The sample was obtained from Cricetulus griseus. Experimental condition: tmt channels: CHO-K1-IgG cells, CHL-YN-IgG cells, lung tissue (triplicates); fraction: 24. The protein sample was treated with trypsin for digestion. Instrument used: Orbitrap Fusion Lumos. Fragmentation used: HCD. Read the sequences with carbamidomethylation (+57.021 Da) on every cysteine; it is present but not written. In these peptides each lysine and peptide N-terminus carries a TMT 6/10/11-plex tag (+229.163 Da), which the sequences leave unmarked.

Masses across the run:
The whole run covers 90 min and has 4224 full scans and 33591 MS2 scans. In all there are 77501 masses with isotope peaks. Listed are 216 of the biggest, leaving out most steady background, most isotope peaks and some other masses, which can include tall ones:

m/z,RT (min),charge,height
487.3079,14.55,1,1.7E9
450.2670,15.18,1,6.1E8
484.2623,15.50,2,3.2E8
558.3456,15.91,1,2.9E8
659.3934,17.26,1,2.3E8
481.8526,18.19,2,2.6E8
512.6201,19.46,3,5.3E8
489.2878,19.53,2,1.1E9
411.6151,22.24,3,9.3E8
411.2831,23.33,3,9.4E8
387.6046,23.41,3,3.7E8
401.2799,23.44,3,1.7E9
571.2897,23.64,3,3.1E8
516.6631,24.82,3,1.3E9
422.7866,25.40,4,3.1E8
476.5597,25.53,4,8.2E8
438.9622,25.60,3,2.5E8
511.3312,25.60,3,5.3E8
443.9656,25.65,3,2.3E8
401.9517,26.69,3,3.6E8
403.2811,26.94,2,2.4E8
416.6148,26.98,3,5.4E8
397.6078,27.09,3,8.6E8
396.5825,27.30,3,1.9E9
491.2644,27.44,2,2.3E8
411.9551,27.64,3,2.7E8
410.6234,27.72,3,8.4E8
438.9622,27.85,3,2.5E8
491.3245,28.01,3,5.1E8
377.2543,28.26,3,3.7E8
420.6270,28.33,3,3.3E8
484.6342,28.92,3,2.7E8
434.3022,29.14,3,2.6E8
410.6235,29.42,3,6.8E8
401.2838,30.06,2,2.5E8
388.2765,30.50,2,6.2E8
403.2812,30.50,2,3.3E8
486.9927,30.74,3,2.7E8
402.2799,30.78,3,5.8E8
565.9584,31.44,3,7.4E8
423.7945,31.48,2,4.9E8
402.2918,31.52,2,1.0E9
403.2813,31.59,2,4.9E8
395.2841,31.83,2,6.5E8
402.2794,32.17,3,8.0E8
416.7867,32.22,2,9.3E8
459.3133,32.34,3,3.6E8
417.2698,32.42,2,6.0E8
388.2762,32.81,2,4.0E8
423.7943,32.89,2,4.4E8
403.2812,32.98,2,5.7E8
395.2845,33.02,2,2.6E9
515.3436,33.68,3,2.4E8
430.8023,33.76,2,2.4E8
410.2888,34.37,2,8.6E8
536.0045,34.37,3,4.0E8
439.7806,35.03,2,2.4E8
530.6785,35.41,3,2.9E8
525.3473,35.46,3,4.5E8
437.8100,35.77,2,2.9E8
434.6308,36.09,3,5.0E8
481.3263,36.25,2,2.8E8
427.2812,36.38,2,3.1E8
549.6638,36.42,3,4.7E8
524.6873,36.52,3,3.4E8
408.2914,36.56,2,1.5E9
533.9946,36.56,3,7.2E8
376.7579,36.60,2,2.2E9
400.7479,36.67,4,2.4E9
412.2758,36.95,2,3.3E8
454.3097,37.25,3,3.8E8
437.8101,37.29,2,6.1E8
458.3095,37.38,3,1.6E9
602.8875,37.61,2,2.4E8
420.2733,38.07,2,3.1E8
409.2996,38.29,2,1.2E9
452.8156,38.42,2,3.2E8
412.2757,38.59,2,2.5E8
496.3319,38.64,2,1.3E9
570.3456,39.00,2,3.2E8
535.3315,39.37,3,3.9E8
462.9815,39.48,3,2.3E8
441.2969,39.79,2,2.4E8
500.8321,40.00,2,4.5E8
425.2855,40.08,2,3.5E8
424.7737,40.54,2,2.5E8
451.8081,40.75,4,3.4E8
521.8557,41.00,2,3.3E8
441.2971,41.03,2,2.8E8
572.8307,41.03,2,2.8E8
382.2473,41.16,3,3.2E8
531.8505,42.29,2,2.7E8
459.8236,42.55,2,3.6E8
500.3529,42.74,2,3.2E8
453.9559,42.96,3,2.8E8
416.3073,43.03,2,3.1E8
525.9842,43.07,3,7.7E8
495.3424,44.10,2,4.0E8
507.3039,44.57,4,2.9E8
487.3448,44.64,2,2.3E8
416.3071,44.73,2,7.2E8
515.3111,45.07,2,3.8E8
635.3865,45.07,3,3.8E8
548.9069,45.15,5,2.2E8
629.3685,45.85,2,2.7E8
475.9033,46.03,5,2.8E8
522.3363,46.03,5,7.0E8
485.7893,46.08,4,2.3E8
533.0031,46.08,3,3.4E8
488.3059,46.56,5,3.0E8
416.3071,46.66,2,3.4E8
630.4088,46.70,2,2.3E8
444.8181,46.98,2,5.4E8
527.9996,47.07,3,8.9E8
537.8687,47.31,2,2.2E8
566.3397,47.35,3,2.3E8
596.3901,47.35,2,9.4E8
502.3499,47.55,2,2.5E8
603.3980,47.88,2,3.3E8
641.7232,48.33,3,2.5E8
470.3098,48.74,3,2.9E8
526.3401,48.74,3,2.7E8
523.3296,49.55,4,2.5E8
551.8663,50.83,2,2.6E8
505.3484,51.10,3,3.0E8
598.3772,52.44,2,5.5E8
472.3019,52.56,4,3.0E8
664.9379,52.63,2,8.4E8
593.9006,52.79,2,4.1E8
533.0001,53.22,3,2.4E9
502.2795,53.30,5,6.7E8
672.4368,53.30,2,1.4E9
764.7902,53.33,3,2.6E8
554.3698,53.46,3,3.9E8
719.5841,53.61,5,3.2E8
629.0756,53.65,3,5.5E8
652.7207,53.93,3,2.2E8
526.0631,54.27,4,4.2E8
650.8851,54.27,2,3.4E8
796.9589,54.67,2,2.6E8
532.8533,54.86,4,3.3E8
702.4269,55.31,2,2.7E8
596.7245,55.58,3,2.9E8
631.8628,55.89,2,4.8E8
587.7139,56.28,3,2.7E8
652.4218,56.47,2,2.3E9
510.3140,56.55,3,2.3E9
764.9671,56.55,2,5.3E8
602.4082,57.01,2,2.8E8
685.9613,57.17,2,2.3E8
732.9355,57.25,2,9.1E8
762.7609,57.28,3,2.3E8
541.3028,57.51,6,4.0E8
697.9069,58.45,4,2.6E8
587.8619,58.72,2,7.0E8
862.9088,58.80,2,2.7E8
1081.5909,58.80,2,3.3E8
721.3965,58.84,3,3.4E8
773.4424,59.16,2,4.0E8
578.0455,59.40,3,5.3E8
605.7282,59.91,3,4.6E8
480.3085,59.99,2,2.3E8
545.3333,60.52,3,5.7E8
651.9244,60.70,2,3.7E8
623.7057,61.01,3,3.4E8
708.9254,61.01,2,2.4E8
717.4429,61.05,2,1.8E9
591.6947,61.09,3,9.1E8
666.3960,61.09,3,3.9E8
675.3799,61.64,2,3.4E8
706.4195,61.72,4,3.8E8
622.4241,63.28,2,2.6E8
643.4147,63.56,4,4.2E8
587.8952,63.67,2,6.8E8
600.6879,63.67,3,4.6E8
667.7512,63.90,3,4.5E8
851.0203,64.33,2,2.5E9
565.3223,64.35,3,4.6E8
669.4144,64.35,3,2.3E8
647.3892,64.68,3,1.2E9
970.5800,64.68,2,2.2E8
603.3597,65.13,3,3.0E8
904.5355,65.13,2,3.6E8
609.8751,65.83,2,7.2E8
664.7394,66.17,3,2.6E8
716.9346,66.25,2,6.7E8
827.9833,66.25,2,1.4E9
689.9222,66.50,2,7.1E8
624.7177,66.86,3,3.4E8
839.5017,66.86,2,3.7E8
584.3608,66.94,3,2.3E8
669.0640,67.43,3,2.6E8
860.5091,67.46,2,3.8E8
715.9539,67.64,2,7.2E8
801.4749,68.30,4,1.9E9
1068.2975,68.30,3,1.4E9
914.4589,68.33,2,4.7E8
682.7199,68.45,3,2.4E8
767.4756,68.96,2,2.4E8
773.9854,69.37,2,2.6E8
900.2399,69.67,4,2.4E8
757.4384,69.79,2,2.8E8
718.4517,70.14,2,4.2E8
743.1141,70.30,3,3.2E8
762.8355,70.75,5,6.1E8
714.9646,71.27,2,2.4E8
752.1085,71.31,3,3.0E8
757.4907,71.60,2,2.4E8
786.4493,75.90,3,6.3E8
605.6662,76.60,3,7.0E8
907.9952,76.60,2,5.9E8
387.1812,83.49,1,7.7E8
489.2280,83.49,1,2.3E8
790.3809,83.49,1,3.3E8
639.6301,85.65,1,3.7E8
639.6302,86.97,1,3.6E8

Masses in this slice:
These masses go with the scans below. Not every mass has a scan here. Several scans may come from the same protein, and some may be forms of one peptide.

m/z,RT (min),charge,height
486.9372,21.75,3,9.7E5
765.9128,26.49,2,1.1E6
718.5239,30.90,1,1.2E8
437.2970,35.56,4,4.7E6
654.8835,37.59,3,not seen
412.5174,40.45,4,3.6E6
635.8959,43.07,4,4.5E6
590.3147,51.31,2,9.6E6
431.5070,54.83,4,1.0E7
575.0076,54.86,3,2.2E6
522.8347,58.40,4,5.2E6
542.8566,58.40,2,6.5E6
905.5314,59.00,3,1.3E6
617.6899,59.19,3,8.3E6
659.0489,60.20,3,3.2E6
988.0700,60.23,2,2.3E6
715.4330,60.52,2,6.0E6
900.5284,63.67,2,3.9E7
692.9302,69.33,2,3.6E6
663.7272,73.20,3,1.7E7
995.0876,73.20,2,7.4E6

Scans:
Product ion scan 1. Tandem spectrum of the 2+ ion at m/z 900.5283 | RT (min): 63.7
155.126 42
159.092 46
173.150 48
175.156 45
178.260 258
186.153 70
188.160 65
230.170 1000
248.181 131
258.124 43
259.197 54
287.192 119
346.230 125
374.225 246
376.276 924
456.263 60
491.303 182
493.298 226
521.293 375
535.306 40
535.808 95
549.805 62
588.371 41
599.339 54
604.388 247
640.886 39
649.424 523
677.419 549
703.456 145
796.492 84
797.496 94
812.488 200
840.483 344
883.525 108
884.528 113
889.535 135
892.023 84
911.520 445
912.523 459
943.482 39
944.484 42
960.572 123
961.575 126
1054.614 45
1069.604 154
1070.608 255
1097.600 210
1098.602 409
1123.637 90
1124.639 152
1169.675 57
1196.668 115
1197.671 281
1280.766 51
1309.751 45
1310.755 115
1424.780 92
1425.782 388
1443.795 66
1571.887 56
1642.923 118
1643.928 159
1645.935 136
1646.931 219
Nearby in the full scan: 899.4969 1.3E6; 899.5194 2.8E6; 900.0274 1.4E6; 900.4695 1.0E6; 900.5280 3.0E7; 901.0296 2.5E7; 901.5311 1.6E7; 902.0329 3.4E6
Possible identities: no confident match

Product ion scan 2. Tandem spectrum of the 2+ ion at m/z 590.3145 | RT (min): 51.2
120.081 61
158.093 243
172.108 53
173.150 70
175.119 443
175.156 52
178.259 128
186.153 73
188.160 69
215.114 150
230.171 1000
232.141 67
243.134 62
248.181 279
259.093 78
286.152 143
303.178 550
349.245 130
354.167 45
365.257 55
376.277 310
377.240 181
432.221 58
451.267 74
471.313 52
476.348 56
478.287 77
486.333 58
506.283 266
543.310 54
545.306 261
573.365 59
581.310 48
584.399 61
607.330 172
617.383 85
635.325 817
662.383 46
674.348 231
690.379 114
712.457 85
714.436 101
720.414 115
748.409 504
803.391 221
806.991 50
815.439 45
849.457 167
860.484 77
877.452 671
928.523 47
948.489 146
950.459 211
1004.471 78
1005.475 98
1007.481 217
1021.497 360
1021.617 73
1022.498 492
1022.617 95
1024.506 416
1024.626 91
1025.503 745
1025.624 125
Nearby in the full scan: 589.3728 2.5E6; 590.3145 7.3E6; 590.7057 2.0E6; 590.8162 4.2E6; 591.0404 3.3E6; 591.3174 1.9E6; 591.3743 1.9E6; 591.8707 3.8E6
Possible identities:
1. FEELEAGR - 0.99
Peaks accounted for: 120.081: imm. F; 158.093: y1-NH3; 175.119: y1; 215.114: y2-NH3; 230.171: cleaved tag; 232.141: y2; 243.134: internal-EL; 259.093: internal-EE; 286.152: y3-NH3; 303.178: y3; 349.245: a1; 377.240: b1; 432.221: y4; 478.287: a2; 506.283: b2; 545.306: y5; 581.310: p-H2O^2; 607.330: a3; 635.325: b3; 674.348: y6; 720.414: a4; 748.409: b4; 803.391: y7; 849.457: a5; 877.452: b5; 948.489: b6

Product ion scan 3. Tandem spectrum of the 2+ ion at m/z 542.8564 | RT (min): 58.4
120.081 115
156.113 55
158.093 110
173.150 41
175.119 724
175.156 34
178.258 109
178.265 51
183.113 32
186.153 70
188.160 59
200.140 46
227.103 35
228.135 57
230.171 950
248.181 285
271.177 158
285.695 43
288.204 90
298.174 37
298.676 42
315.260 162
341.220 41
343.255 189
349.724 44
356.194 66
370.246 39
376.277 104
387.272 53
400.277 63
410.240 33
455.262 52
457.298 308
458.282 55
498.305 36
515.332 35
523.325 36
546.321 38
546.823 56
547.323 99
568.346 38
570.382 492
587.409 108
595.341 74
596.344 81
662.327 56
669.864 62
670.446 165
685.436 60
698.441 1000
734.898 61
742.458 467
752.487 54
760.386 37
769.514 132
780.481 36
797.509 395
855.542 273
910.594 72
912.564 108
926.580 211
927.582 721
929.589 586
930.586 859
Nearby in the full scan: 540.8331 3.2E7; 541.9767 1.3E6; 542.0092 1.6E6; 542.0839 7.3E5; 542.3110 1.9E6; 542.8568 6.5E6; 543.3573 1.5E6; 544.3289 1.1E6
Possible identities:
1. LGGLQVLR - 0.99
Peaks accounted for: 158.093: y1-NH3; 175.119: y1; 200.140: internal-QV-CO; 228.135: internal-QV; 230.171: cleaved tag; 271.177: y2-NH3; 288.204: y2; 315.260: a1; 341.220: internal-LQV; 343.255: b1; 356.194: internal-GGLQ; 370.246: y3-NH3; 387.272: y3; 400.277: b2; 457.298: b3; 498.305: y4-NH3; 515.332: y4; 570.382: b4; 670.446: a5; 685.436: y6; 698.441: b5; 742.458: y7; 769.514: a6; 780.481: b6-NH3; 797.509: b6; 910.594: b7

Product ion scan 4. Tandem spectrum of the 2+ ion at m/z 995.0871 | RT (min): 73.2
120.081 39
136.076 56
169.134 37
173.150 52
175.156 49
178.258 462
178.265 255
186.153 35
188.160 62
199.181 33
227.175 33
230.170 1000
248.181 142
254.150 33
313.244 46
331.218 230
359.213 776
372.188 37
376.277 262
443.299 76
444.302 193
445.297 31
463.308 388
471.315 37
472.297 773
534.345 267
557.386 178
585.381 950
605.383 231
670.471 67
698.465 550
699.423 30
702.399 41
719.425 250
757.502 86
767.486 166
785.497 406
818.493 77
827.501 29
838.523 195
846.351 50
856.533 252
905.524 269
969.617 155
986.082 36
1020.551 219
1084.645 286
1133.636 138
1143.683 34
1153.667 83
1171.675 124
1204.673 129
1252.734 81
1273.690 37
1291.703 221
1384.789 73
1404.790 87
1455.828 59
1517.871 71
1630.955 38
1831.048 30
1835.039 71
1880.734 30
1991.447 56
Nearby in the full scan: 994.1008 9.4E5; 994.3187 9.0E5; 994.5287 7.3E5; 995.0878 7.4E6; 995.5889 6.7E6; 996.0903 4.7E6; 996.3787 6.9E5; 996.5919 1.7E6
Possible identities:
1. ELLLSAIDSVNAASK - 0.99
Peaks accounted for: 199.181: internal-LL-CO; 227.175: internal-LL; 230.170: cleaved tag; 331.218: a1; 359.213: b1; 372.188: internal-SVNA; 376.277: y1; 444.302: a2; 445.297: y2-H2O; 463.308: y2; 472.297: b2; 534.345: y3; 557.386: a3; 585.381: b3; 605.383: y4; 670.471: a4; 698.465: b4; 702.399: y5-NH3; 719.425: y5; 757.502: a5; 767.486: b5-H2O; 785.497: b5; 818.493: y6; 838.523: b6-H2O; 856.533: b6; 905.524: y7; 969.617: b7; 986.082: p-H2O^2; 1020.551: y8; 1084.645: b8; 1133.636: y9; 1143.683: a9; 1153.667: b9-H2O; 1171.675: b9; 1204.673: y10; 1252.734: b10-H2O; 1273.690: y11-H2O; 1291.703: y11; 1384.789: b11; 1404.790: y12; 1455.828: b12; 1517.871: y13; 1630.955: y14

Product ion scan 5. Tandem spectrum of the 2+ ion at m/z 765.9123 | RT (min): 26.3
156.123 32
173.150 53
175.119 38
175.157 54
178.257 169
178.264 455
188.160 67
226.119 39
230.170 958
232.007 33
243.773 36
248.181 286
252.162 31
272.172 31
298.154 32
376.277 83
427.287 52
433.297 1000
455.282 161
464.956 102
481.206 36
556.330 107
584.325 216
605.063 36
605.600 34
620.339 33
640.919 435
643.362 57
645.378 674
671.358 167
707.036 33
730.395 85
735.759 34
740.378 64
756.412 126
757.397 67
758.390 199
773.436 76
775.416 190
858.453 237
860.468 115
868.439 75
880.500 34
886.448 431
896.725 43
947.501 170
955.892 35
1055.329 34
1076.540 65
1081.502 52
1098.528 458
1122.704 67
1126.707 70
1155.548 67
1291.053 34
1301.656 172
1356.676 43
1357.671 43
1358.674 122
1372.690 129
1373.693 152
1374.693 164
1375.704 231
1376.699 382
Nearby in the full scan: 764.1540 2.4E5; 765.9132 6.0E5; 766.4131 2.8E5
Possible identities:
1. PQESSQPDGK - 0.99
Peaks accounted for: 226.119: internal-QP; 230.170: cleaved tag; 376.277: y1; 427.287: a2; 433.297: y2; 455.282: b2; 556.330: a3; 584.325: b3; 643.362: a4; 645.378: y4; 671.358: b4; 730.395: a5; 740.378: b5-H2O; 756.412: y5-NH3; 757.397: p-NH3^2; 758.390: b5; 773.436: y5; 858.453: a6; 860.468: y6; 868.439: b6-H2O; 886.448: b6; 947.501: y7; 1076.540: y8; 1081.502: b8-NH3; 1098.528: b8; 1155.548: b9

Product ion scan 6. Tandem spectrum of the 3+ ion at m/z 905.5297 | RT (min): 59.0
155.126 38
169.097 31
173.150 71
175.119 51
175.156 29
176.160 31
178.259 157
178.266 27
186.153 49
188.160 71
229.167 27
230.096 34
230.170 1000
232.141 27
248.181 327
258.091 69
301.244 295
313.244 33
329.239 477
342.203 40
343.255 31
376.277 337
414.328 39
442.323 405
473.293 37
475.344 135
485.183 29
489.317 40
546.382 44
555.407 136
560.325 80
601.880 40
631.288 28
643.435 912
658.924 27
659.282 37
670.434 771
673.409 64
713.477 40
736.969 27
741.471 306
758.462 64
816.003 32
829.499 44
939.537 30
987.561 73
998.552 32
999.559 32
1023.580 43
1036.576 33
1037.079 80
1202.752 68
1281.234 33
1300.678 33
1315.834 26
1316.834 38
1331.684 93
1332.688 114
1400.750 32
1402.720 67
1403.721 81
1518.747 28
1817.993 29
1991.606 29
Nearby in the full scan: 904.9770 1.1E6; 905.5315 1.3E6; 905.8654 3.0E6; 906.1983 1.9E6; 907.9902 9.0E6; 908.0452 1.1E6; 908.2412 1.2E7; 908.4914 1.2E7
Possible identities:
1. VLLDAPCSGTGVISKDPAVK - 0.99
Peaks accounted for: 169.097: internal-AP; 230.096: internal-PC-CO; 230.170: cleaved tag; 258.091: internal-PC; 301.244: a1; 329.239: b1; 342.203: internal-LLD; 376.277: y1; 414.328: a2; 442.323: b2; 473.293: internal-KD; 475.344: y2; 546.382: y3; 555.407: b3; 560.325: internal-SKD; 601.880: y7^2; 643.435: y4; 670.434: b4; 673.409: internal-ISKD; 713.477: a5; 741.471: b5; 758.462: y5; 987.561: y15^2; 998.552: b7; 999.559: b7 M+1; 1036.576: b16^2; 1037.079: b16^2 M+1; 1202.752: y7; 1300.678: b11; 1315.834: y8; 1316.834: y8 M+1

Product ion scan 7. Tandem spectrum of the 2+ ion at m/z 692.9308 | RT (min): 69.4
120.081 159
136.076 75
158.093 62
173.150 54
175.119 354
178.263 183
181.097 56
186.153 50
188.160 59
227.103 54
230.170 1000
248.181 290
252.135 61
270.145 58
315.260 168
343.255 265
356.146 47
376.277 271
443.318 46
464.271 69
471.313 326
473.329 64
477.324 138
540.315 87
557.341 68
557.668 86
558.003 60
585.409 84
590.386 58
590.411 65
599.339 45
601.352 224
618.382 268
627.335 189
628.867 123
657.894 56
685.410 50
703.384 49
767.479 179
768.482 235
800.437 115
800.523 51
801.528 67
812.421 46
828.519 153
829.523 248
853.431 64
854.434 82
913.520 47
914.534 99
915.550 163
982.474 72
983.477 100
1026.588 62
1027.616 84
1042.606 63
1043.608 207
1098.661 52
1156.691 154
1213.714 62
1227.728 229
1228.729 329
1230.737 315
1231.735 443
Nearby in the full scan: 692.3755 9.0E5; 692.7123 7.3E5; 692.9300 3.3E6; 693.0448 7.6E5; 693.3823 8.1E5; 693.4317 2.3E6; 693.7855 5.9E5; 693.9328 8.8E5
Possible identities:
1. LQFPLPTALR - 0.99
Peaks accounted for: 120.081: imm. F; 158.093: y1-NH3; 175.119: y1; 230.170: cleaved tag; 252.135: internal-PTA-H2O; 270.145: internal-PTA; 315.260: a1; 343.255: b1; 443.318: a2; 471.313: b2; 540.315: y5-NH3; 557.341: y5; 590.386: a3; 601.352: b3-NH3; 618.382: b3; 767.479: y7; 800.523: a5; 828.519: b5; 1042.606: y9
Looks chimeric with: SFYPEEVSSMVLTK, 3+, precursor 692.38. Ions: 376.277: y1; 464.271: b2; 477.324: y2; 590.411: y3; 627.335: b3; 853.431: b5; 982.474: b6

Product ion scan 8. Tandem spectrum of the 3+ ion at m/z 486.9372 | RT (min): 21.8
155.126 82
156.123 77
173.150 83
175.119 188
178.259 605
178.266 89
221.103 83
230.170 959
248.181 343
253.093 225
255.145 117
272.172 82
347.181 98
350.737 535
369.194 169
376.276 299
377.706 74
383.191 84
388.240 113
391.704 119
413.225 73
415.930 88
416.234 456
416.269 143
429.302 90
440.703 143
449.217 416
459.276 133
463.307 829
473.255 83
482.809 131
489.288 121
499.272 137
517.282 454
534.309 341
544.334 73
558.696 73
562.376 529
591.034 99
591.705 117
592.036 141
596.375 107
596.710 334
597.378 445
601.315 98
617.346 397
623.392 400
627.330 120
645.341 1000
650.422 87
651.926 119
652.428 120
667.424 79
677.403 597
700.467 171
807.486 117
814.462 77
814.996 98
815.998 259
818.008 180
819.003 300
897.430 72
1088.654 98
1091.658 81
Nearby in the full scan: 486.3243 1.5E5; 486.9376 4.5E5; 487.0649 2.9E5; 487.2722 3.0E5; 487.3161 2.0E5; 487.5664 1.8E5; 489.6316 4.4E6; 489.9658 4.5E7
Possible identities:
1. GETQHDVSK - 0.99
Peaks accounted for: 230.170: cleaved tag; 376.276: y1; 383.191: b5-NH3^2; 388.240: a2; 391.704: b5^2; 416.234: b2; 440.703: b6-NH3^2; 449.217: b6^2; 463.307: y2; 489.288: a3; 499.272: b3-H2O; 517.282: b3; 562.376: y3; 617.346: a4; 627.330: b4-H2O; 645.341: b4; 677.403: y4; 814.462: y5; 897.430: b6

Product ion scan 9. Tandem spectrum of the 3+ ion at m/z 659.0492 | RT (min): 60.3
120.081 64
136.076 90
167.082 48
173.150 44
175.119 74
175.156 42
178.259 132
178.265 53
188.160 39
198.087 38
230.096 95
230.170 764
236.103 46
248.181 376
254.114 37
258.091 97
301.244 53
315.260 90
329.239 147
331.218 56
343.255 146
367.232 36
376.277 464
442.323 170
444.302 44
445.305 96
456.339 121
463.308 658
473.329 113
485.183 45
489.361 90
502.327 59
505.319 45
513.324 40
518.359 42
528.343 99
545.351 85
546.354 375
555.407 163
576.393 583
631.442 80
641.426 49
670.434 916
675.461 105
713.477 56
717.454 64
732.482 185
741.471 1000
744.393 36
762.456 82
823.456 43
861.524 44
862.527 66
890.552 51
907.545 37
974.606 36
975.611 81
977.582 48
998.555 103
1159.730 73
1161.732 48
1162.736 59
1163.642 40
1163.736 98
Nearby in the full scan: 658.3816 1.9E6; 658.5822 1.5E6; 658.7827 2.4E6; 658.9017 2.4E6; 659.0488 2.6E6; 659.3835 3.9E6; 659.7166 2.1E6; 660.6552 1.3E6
Against scan 6, the neutral mass is about 739.44 Da lighter. Shared peaks include that scan's b1, b2, b3, b4, b5, b7 and y1. Shifted by that mass: scan 6's y7 to 463.308 (y2 here), y8 to 576.393 (y3 here).
Possible identities:
1. VLLDAPCSGTGVISK - 0.99
Peaks accounted for: 230.096: internal-PC-CO; 230.170: cleaved tag; 258.091: internal-PC; 301.244: a1; 329.239: b1; 376.277: y1; 442.323: b2; 463.308: y2; 555.407: b3; 576.393: y3; 670.434: b4; 675.461: y4; 713.477: a5; 732.482: y5; 741.471: b5; 890.552: y7; 977.582: y8; 998.555: b7

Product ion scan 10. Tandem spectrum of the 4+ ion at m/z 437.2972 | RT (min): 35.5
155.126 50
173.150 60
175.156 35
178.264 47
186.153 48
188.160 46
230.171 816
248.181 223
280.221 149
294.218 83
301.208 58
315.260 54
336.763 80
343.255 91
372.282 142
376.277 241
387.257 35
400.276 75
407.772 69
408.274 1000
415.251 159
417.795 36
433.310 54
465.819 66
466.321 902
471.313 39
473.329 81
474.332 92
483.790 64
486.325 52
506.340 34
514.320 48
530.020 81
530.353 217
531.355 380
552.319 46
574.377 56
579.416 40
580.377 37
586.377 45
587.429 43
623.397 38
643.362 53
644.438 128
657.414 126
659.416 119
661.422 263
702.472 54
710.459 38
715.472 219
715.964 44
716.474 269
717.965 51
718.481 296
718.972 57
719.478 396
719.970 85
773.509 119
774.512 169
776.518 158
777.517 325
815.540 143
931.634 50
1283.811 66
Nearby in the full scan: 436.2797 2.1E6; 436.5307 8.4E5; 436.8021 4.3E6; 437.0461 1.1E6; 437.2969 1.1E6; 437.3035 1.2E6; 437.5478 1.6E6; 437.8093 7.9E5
Possible identities:
1. KLDPTKK - 0.85
Peaks accounted for: 230.171: cleaved tag; 294.218: b1^2; 376.277: y1; 387.257: y6^3; 408.274: b3^2; 417.795: y3^2; 466.321: y4^2; 580.377: y6^2; 587.429: b1; 815.540: b3; 931.634: y4

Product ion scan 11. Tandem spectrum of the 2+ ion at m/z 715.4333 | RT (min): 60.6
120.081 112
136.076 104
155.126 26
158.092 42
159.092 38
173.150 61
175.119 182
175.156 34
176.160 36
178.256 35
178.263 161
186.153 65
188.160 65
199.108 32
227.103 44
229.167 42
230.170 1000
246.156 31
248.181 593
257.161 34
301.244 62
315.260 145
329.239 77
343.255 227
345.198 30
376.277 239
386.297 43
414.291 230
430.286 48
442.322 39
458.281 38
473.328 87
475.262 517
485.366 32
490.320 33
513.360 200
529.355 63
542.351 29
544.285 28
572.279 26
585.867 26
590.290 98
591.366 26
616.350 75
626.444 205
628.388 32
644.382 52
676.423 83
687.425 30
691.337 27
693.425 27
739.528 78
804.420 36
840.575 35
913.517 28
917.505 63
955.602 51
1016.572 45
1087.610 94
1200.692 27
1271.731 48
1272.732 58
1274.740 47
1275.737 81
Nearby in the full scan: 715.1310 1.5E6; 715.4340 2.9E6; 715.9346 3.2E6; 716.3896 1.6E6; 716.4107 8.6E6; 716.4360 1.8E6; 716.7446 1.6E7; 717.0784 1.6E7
Possible identities:
1. LAVLITN[+0.9840]SNVR - 0.99
Peaks accounted for: 158.092: y1-NH3; 175.119: y1; 230.170: cleaved tag; 257.161: y2-NH3; 315.260: a1; 343.255: b1; 386.297: a2; 414.291: b2; 475.262: y4; 485.366: a3; 513.360: b3; 572.279: y5-H2O; 590.290: y5; 626.444: b4; 691.337: y6; 739.528: b5; 804.420: y7; 840.575: b6; 917.505: y8; 955.602: b7; 1016.572: y9; 1087.610: y10

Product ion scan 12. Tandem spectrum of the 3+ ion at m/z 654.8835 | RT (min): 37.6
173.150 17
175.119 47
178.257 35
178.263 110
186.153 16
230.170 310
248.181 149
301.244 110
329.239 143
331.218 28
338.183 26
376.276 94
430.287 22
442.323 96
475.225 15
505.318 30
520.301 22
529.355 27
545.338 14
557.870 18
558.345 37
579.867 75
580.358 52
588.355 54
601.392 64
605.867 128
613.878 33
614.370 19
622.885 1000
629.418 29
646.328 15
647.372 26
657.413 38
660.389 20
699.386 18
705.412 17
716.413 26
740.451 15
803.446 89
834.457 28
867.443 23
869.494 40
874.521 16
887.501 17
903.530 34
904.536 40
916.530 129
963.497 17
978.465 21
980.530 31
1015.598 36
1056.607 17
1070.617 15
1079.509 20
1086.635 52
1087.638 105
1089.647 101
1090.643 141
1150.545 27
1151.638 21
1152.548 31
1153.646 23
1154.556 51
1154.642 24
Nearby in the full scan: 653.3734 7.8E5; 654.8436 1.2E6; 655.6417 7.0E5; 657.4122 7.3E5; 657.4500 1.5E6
Possible identities: no confident match

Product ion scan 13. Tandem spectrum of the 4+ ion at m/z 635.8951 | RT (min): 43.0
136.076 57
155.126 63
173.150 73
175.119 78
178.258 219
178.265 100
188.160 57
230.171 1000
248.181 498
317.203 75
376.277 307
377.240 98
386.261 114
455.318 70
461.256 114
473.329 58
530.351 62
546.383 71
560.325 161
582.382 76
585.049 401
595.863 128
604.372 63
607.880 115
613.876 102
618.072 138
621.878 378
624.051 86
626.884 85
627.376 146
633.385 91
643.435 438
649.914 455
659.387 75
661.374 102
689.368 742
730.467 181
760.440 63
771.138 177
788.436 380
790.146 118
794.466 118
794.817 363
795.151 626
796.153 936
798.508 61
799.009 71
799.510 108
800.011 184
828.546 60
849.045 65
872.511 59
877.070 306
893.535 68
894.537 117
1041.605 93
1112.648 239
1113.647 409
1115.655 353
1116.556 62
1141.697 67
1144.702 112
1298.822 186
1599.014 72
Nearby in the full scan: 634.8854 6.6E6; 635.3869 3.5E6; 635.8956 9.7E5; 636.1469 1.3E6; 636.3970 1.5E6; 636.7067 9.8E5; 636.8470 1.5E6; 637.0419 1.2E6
Possible identities:
1. SGSVEVPKPNKSPGIK - 0.99
Peaks accounted for: 230.171: cleaved tag; 317.203: b1; 376.277: y1; 461.256: b3; 546.383: y3; 560.325: b4; 585.049: y10^3; 604.372: b11^3; 618.072: y11^3; 621.878: b8^2; 633.385: b12^3; 643.435: y4; 649.914: y8^2; 661.374: a5; 689.368: b5; 730.467: y5; 760.440: a6; 788.436: b6; 828.546: y9^2; 877.070: y10^2; 1298.822: y8

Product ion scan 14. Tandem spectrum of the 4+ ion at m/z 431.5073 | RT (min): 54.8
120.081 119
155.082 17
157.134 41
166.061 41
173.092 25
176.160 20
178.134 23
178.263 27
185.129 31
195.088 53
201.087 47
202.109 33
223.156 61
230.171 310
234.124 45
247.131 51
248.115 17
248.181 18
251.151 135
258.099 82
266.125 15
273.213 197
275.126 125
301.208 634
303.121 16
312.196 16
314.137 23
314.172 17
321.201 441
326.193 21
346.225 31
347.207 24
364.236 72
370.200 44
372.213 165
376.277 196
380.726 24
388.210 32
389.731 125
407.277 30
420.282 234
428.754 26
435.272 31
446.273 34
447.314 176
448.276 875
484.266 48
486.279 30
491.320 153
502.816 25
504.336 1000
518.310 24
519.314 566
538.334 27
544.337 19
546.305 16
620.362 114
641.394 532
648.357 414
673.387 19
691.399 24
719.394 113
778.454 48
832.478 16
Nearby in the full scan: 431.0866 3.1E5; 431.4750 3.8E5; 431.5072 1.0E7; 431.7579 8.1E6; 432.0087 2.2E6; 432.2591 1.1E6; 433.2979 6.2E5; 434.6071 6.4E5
Possible identities:
1. AFAEALLHHGAK - 0.99
Peaks accounted for: 120.081: imm. F; 157.134: internal-AL-CO; 173.092: internal-AE-CO; 185.129: internal-AL; 195.088: internal-HG; 201.087: internal-AE; 223.156: internal-LH-CO; 230.171: cleaved tag; 247.131: internal-HH-CO; 251.151: internal-LH; 266.125: internal-HGA; 273.213: a1; 275.126: internal-HH; 301.208: b1; 314.172: internal-EAL; 321.201: y4^2; 364.236: internal-LLH; 376.277: y1; 388.210: internal-LHH; 389.731: y5^2; 420.282: a2; 435.272: internal-ALLH; 446.273: y6^2; 447.314: y2; 448.276: b2; 491.320: a3; 502.816: y7^2; 504.336: y3; 519.314: b3; 538.334: y8^2; 620.362: a4; 641.394: y4; 648.357: b4; 691.399: a5; 719.394: b5; 778.454: y5; 832.478: b6

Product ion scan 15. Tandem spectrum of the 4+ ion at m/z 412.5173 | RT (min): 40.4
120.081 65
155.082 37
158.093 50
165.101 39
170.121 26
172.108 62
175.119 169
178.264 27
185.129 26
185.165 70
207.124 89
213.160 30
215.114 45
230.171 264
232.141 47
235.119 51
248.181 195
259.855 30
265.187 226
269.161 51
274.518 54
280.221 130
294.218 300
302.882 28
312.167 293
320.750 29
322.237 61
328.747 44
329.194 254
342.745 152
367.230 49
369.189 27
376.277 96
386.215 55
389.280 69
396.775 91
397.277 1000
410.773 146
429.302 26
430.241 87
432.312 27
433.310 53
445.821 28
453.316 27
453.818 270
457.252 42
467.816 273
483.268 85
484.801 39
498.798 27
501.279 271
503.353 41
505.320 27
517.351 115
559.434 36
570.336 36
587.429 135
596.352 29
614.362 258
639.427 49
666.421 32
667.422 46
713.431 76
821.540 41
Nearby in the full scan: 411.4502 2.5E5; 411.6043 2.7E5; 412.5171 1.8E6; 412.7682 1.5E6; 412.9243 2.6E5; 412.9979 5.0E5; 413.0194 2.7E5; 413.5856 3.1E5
Possible identities:
1. KPHIVIATPGR - 0.99
Peaks accounted for: 155.082: internal-PG; 158.093: y1-NH3; 165.101: y3^2; 175.119: y1; 185.129: internal-IA; 185.165: internal-IV-CO; 207.124: internal-PH-CO; 213.160: internal-IV; 215.114: y2-NH3; 230.171: cleaved tag; 232.141: y2; 235.119: internal-PH; 274.518: b3^3; 294.218: b1^2; 312.167: y3-NH3; 329.194: y3; 342.745: b2^2; 430.241: y4; 467.816: b4^2; 483.268: y5-H2O; 501.279: y5; 517.351: b5^2; 559.434: a1; 587.429: b1; 596.352: y6-H2O; 614.362: y6; 713.431: y7; 821.540: b3

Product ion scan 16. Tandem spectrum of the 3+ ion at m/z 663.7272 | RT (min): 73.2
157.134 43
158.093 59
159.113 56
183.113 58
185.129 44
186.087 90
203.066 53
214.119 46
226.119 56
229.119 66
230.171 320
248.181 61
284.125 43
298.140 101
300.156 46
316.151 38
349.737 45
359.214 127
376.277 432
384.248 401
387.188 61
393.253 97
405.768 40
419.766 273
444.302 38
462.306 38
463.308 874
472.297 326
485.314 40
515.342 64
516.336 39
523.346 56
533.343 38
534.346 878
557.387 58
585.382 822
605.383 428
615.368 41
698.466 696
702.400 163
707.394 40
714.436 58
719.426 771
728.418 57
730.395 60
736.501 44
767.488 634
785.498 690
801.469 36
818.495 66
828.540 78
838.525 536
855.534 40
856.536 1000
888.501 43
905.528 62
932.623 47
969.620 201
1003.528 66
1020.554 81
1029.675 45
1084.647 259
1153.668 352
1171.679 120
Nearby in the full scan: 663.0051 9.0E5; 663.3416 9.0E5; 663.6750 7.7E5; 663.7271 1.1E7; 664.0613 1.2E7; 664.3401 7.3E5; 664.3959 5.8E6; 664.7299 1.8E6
Same neutral mass as scan 4, at another charge and at about the same time. The peaks in common include scan 4's y1, y2, y3, y4, y5, y6, y7 and y8.
Possible identities:
1. ELLLSAIDSVNAASK - 0.99
Peaks accounted for: 157.134: internal-AI-CO; 158.093: internal-NA-CO; 185.129: internal-AI; 186.087: internal-NA; 203.066: internal-DS; 214.119: internal-VN; 229.119: internal-ID; 230.171: cleaved tag; 298.140: internal-IDS-H2O; 300.156: internal-AID; 316.151: internal-IDS; 359.214: b1; 376.277: y1; 387.188: internal-SAID; 444.302: a2; 463.308: y2; 472.297: b2; 516.336: y3-H2O; 534.346: y3; 557.387: a3; 585.382: b3; 605.383: y4; 698.466: b4; 702.400: y5-NH3; 719.426: y5; 767.488: b5-H2O; 785.498: b5; 801.469: y6-NH3; 818.495: y6; 828.540: a6; 838.525: b6-H2O; 856.536: b6; 888.501: y7-NH3; 905.528: y7; 969.620: b7; 1003.528: y8-NH3; 1020.554: y8; 1084.647: b8; 1153.668: b9-H2O; 1171.679: b9

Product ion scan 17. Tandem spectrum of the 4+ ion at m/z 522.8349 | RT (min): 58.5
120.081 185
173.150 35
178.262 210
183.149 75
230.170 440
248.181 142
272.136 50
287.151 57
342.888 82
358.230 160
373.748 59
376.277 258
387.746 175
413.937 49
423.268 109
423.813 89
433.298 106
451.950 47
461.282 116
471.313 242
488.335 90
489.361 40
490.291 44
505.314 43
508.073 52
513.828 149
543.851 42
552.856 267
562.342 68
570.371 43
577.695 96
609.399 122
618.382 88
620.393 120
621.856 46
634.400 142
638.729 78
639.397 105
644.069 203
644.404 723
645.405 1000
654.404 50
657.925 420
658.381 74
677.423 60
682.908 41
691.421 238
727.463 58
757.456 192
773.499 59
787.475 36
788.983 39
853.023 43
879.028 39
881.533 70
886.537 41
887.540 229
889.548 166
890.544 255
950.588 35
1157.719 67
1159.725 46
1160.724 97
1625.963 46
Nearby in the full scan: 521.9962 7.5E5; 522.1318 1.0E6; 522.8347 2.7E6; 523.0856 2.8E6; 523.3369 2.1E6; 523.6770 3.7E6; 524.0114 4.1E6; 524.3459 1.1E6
Possible identities:
1. QLFRPIEELKK - 0.99
Peaks accounted for: 120.081: imm. F; 230.170: cleaved tag; 358.230: b1; 376.277: y1; 387.746: b4^2; 423.813: y3^2; 471.313: b2; 488.335: y4^2; 543.851: y5-H2O^2; 552.856: y5^2; 609.399: y6^2; 618.382: b3; 621.856: b8^2; 657.925: y7^2; 727.463: y8-NH3^2; 757.456: b4-NH3

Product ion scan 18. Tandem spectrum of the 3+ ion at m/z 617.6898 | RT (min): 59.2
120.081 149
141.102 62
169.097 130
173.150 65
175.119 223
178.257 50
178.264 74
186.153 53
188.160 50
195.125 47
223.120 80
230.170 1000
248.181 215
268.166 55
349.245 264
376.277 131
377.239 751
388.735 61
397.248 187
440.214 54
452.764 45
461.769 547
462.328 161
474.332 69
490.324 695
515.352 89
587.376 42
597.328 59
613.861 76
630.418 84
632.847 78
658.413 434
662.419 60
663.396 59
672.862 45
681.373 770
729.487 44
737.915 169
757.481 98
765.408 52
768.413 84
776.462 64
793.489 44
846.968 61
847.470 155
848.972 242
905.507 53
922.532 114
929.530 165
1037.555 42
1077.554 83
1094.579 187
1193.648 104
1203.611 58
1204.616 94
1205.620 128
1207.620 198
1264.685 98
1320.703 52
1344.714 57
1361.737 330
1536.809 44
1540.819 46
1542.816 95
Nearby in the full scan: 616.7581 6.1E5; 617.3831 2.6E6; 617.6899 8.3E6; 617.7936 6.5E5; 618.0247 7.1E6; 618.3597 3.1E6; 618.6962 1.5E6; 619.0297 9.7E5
Possible identities:
1. FLPAVGDENFKR - 0.99
Peaks accounted for: 120.081: imm. F; 141.102: internal-PA-CO; 169.097: internal-PA; 175.119: y1; 230.170: cleaved tag; 268.166: internal-PAV; 349.245: a1; 377.239: b1; 388.735: y4-NH3^2; 397.248: y4^2; 440.214: internal-PAVGD; 452.764: y5-H2O^2; 461.769: y5^2; 462.328: a2; 490.324: b2; 515.352: y2-NH3; 587.376: b3; 597.328: y8^2; 630.418: a4; 632.847: y9^2; 658.413: b4; 662.419: y3-NH3; 672.862: y10-NH3^2; 681.373: y10^2; 729.487: a5; 737.915: y11^2; 757.481: b5; 776.462: y4-NH3; 793.489: y4; 905.507: y5-NH3; 922.532: y5; 929.530: b7; 1037.555: y6; 1077.554: y7-NH3; 1094.579: y7; 1193.648: y8; 1264.685: y9; 1344.714: y10-NH3; 1361.737: y10

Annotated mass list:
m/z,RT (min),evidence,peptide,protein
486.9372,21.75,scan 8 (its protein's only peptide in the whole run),GETQHDVSK,Tacc1 (rests on one peptide)
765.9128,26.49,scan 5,PQESSQPDGK,Nop2
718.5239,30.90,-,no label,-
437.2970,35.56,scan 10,KLDPTKK,Nop2
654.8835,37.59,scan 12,no label,-
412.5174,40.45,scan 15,KPHIVIATPGR,Ddx47
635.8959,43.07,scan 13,SGSVEVPKPNKSPGIK,Nop2
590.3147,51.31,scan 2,FEELEAGR,Galactokinase (G3HTU8)
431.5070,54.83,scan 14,AFAEALLHHGAK,Hpgd
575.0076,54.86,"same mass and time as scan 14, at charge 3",AFAEALLHHGAK,Hpgd
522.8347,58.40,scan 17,QLFRPIEELKK,Sil1
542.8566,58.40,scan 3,LGGLQVLR,Sil1
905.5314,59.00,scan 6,VLLDAPCSGTGVISKDPAVK,Nop2
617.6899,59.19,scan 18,FLPAVGDENFKR,Nop2
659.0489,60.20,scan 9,VLLDAPCSGTGVISK,Nop2
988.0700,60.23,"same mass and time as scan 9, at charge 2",VLLDAPCSGTGVISK,Nop2
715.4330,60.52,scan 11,LAVLITN[+0.9840]SNVR,Galactokinase (G3HTU8)
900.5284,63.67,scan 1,no label,-
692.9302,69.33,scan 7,LQFPLPTALR,Galactokinase (G3HTU8)
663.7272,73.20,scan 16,ELLLSAIDSVNAASK,Nop2
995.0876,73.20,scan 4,ELLLSAIDSVNAASK,Nop2

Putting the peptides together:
- Scans 2, 7 and 11: 3 peptides of Galactokinase (I79_014328, G3HTU8). These scans cover residues 93-102, 223-233 and 265-272 of its 397 residues.
- Scans 3 and 17: 2 peptides of Nucleotide exchange factor SIL1 (Sil1, A0A9J7FE92). These scans cover residues 213-223 and 364-371 of its 515 residues.
- Scans 4, 5, 6, 9, 10, 13, 16 and 18: 7 peptides of Nucleolar protein 1 (Nop2, G3GUM9). These scans cover residues 4-10, 32-43, 57-72, 439-458, 475-489 and 657-666 of its 790 residues.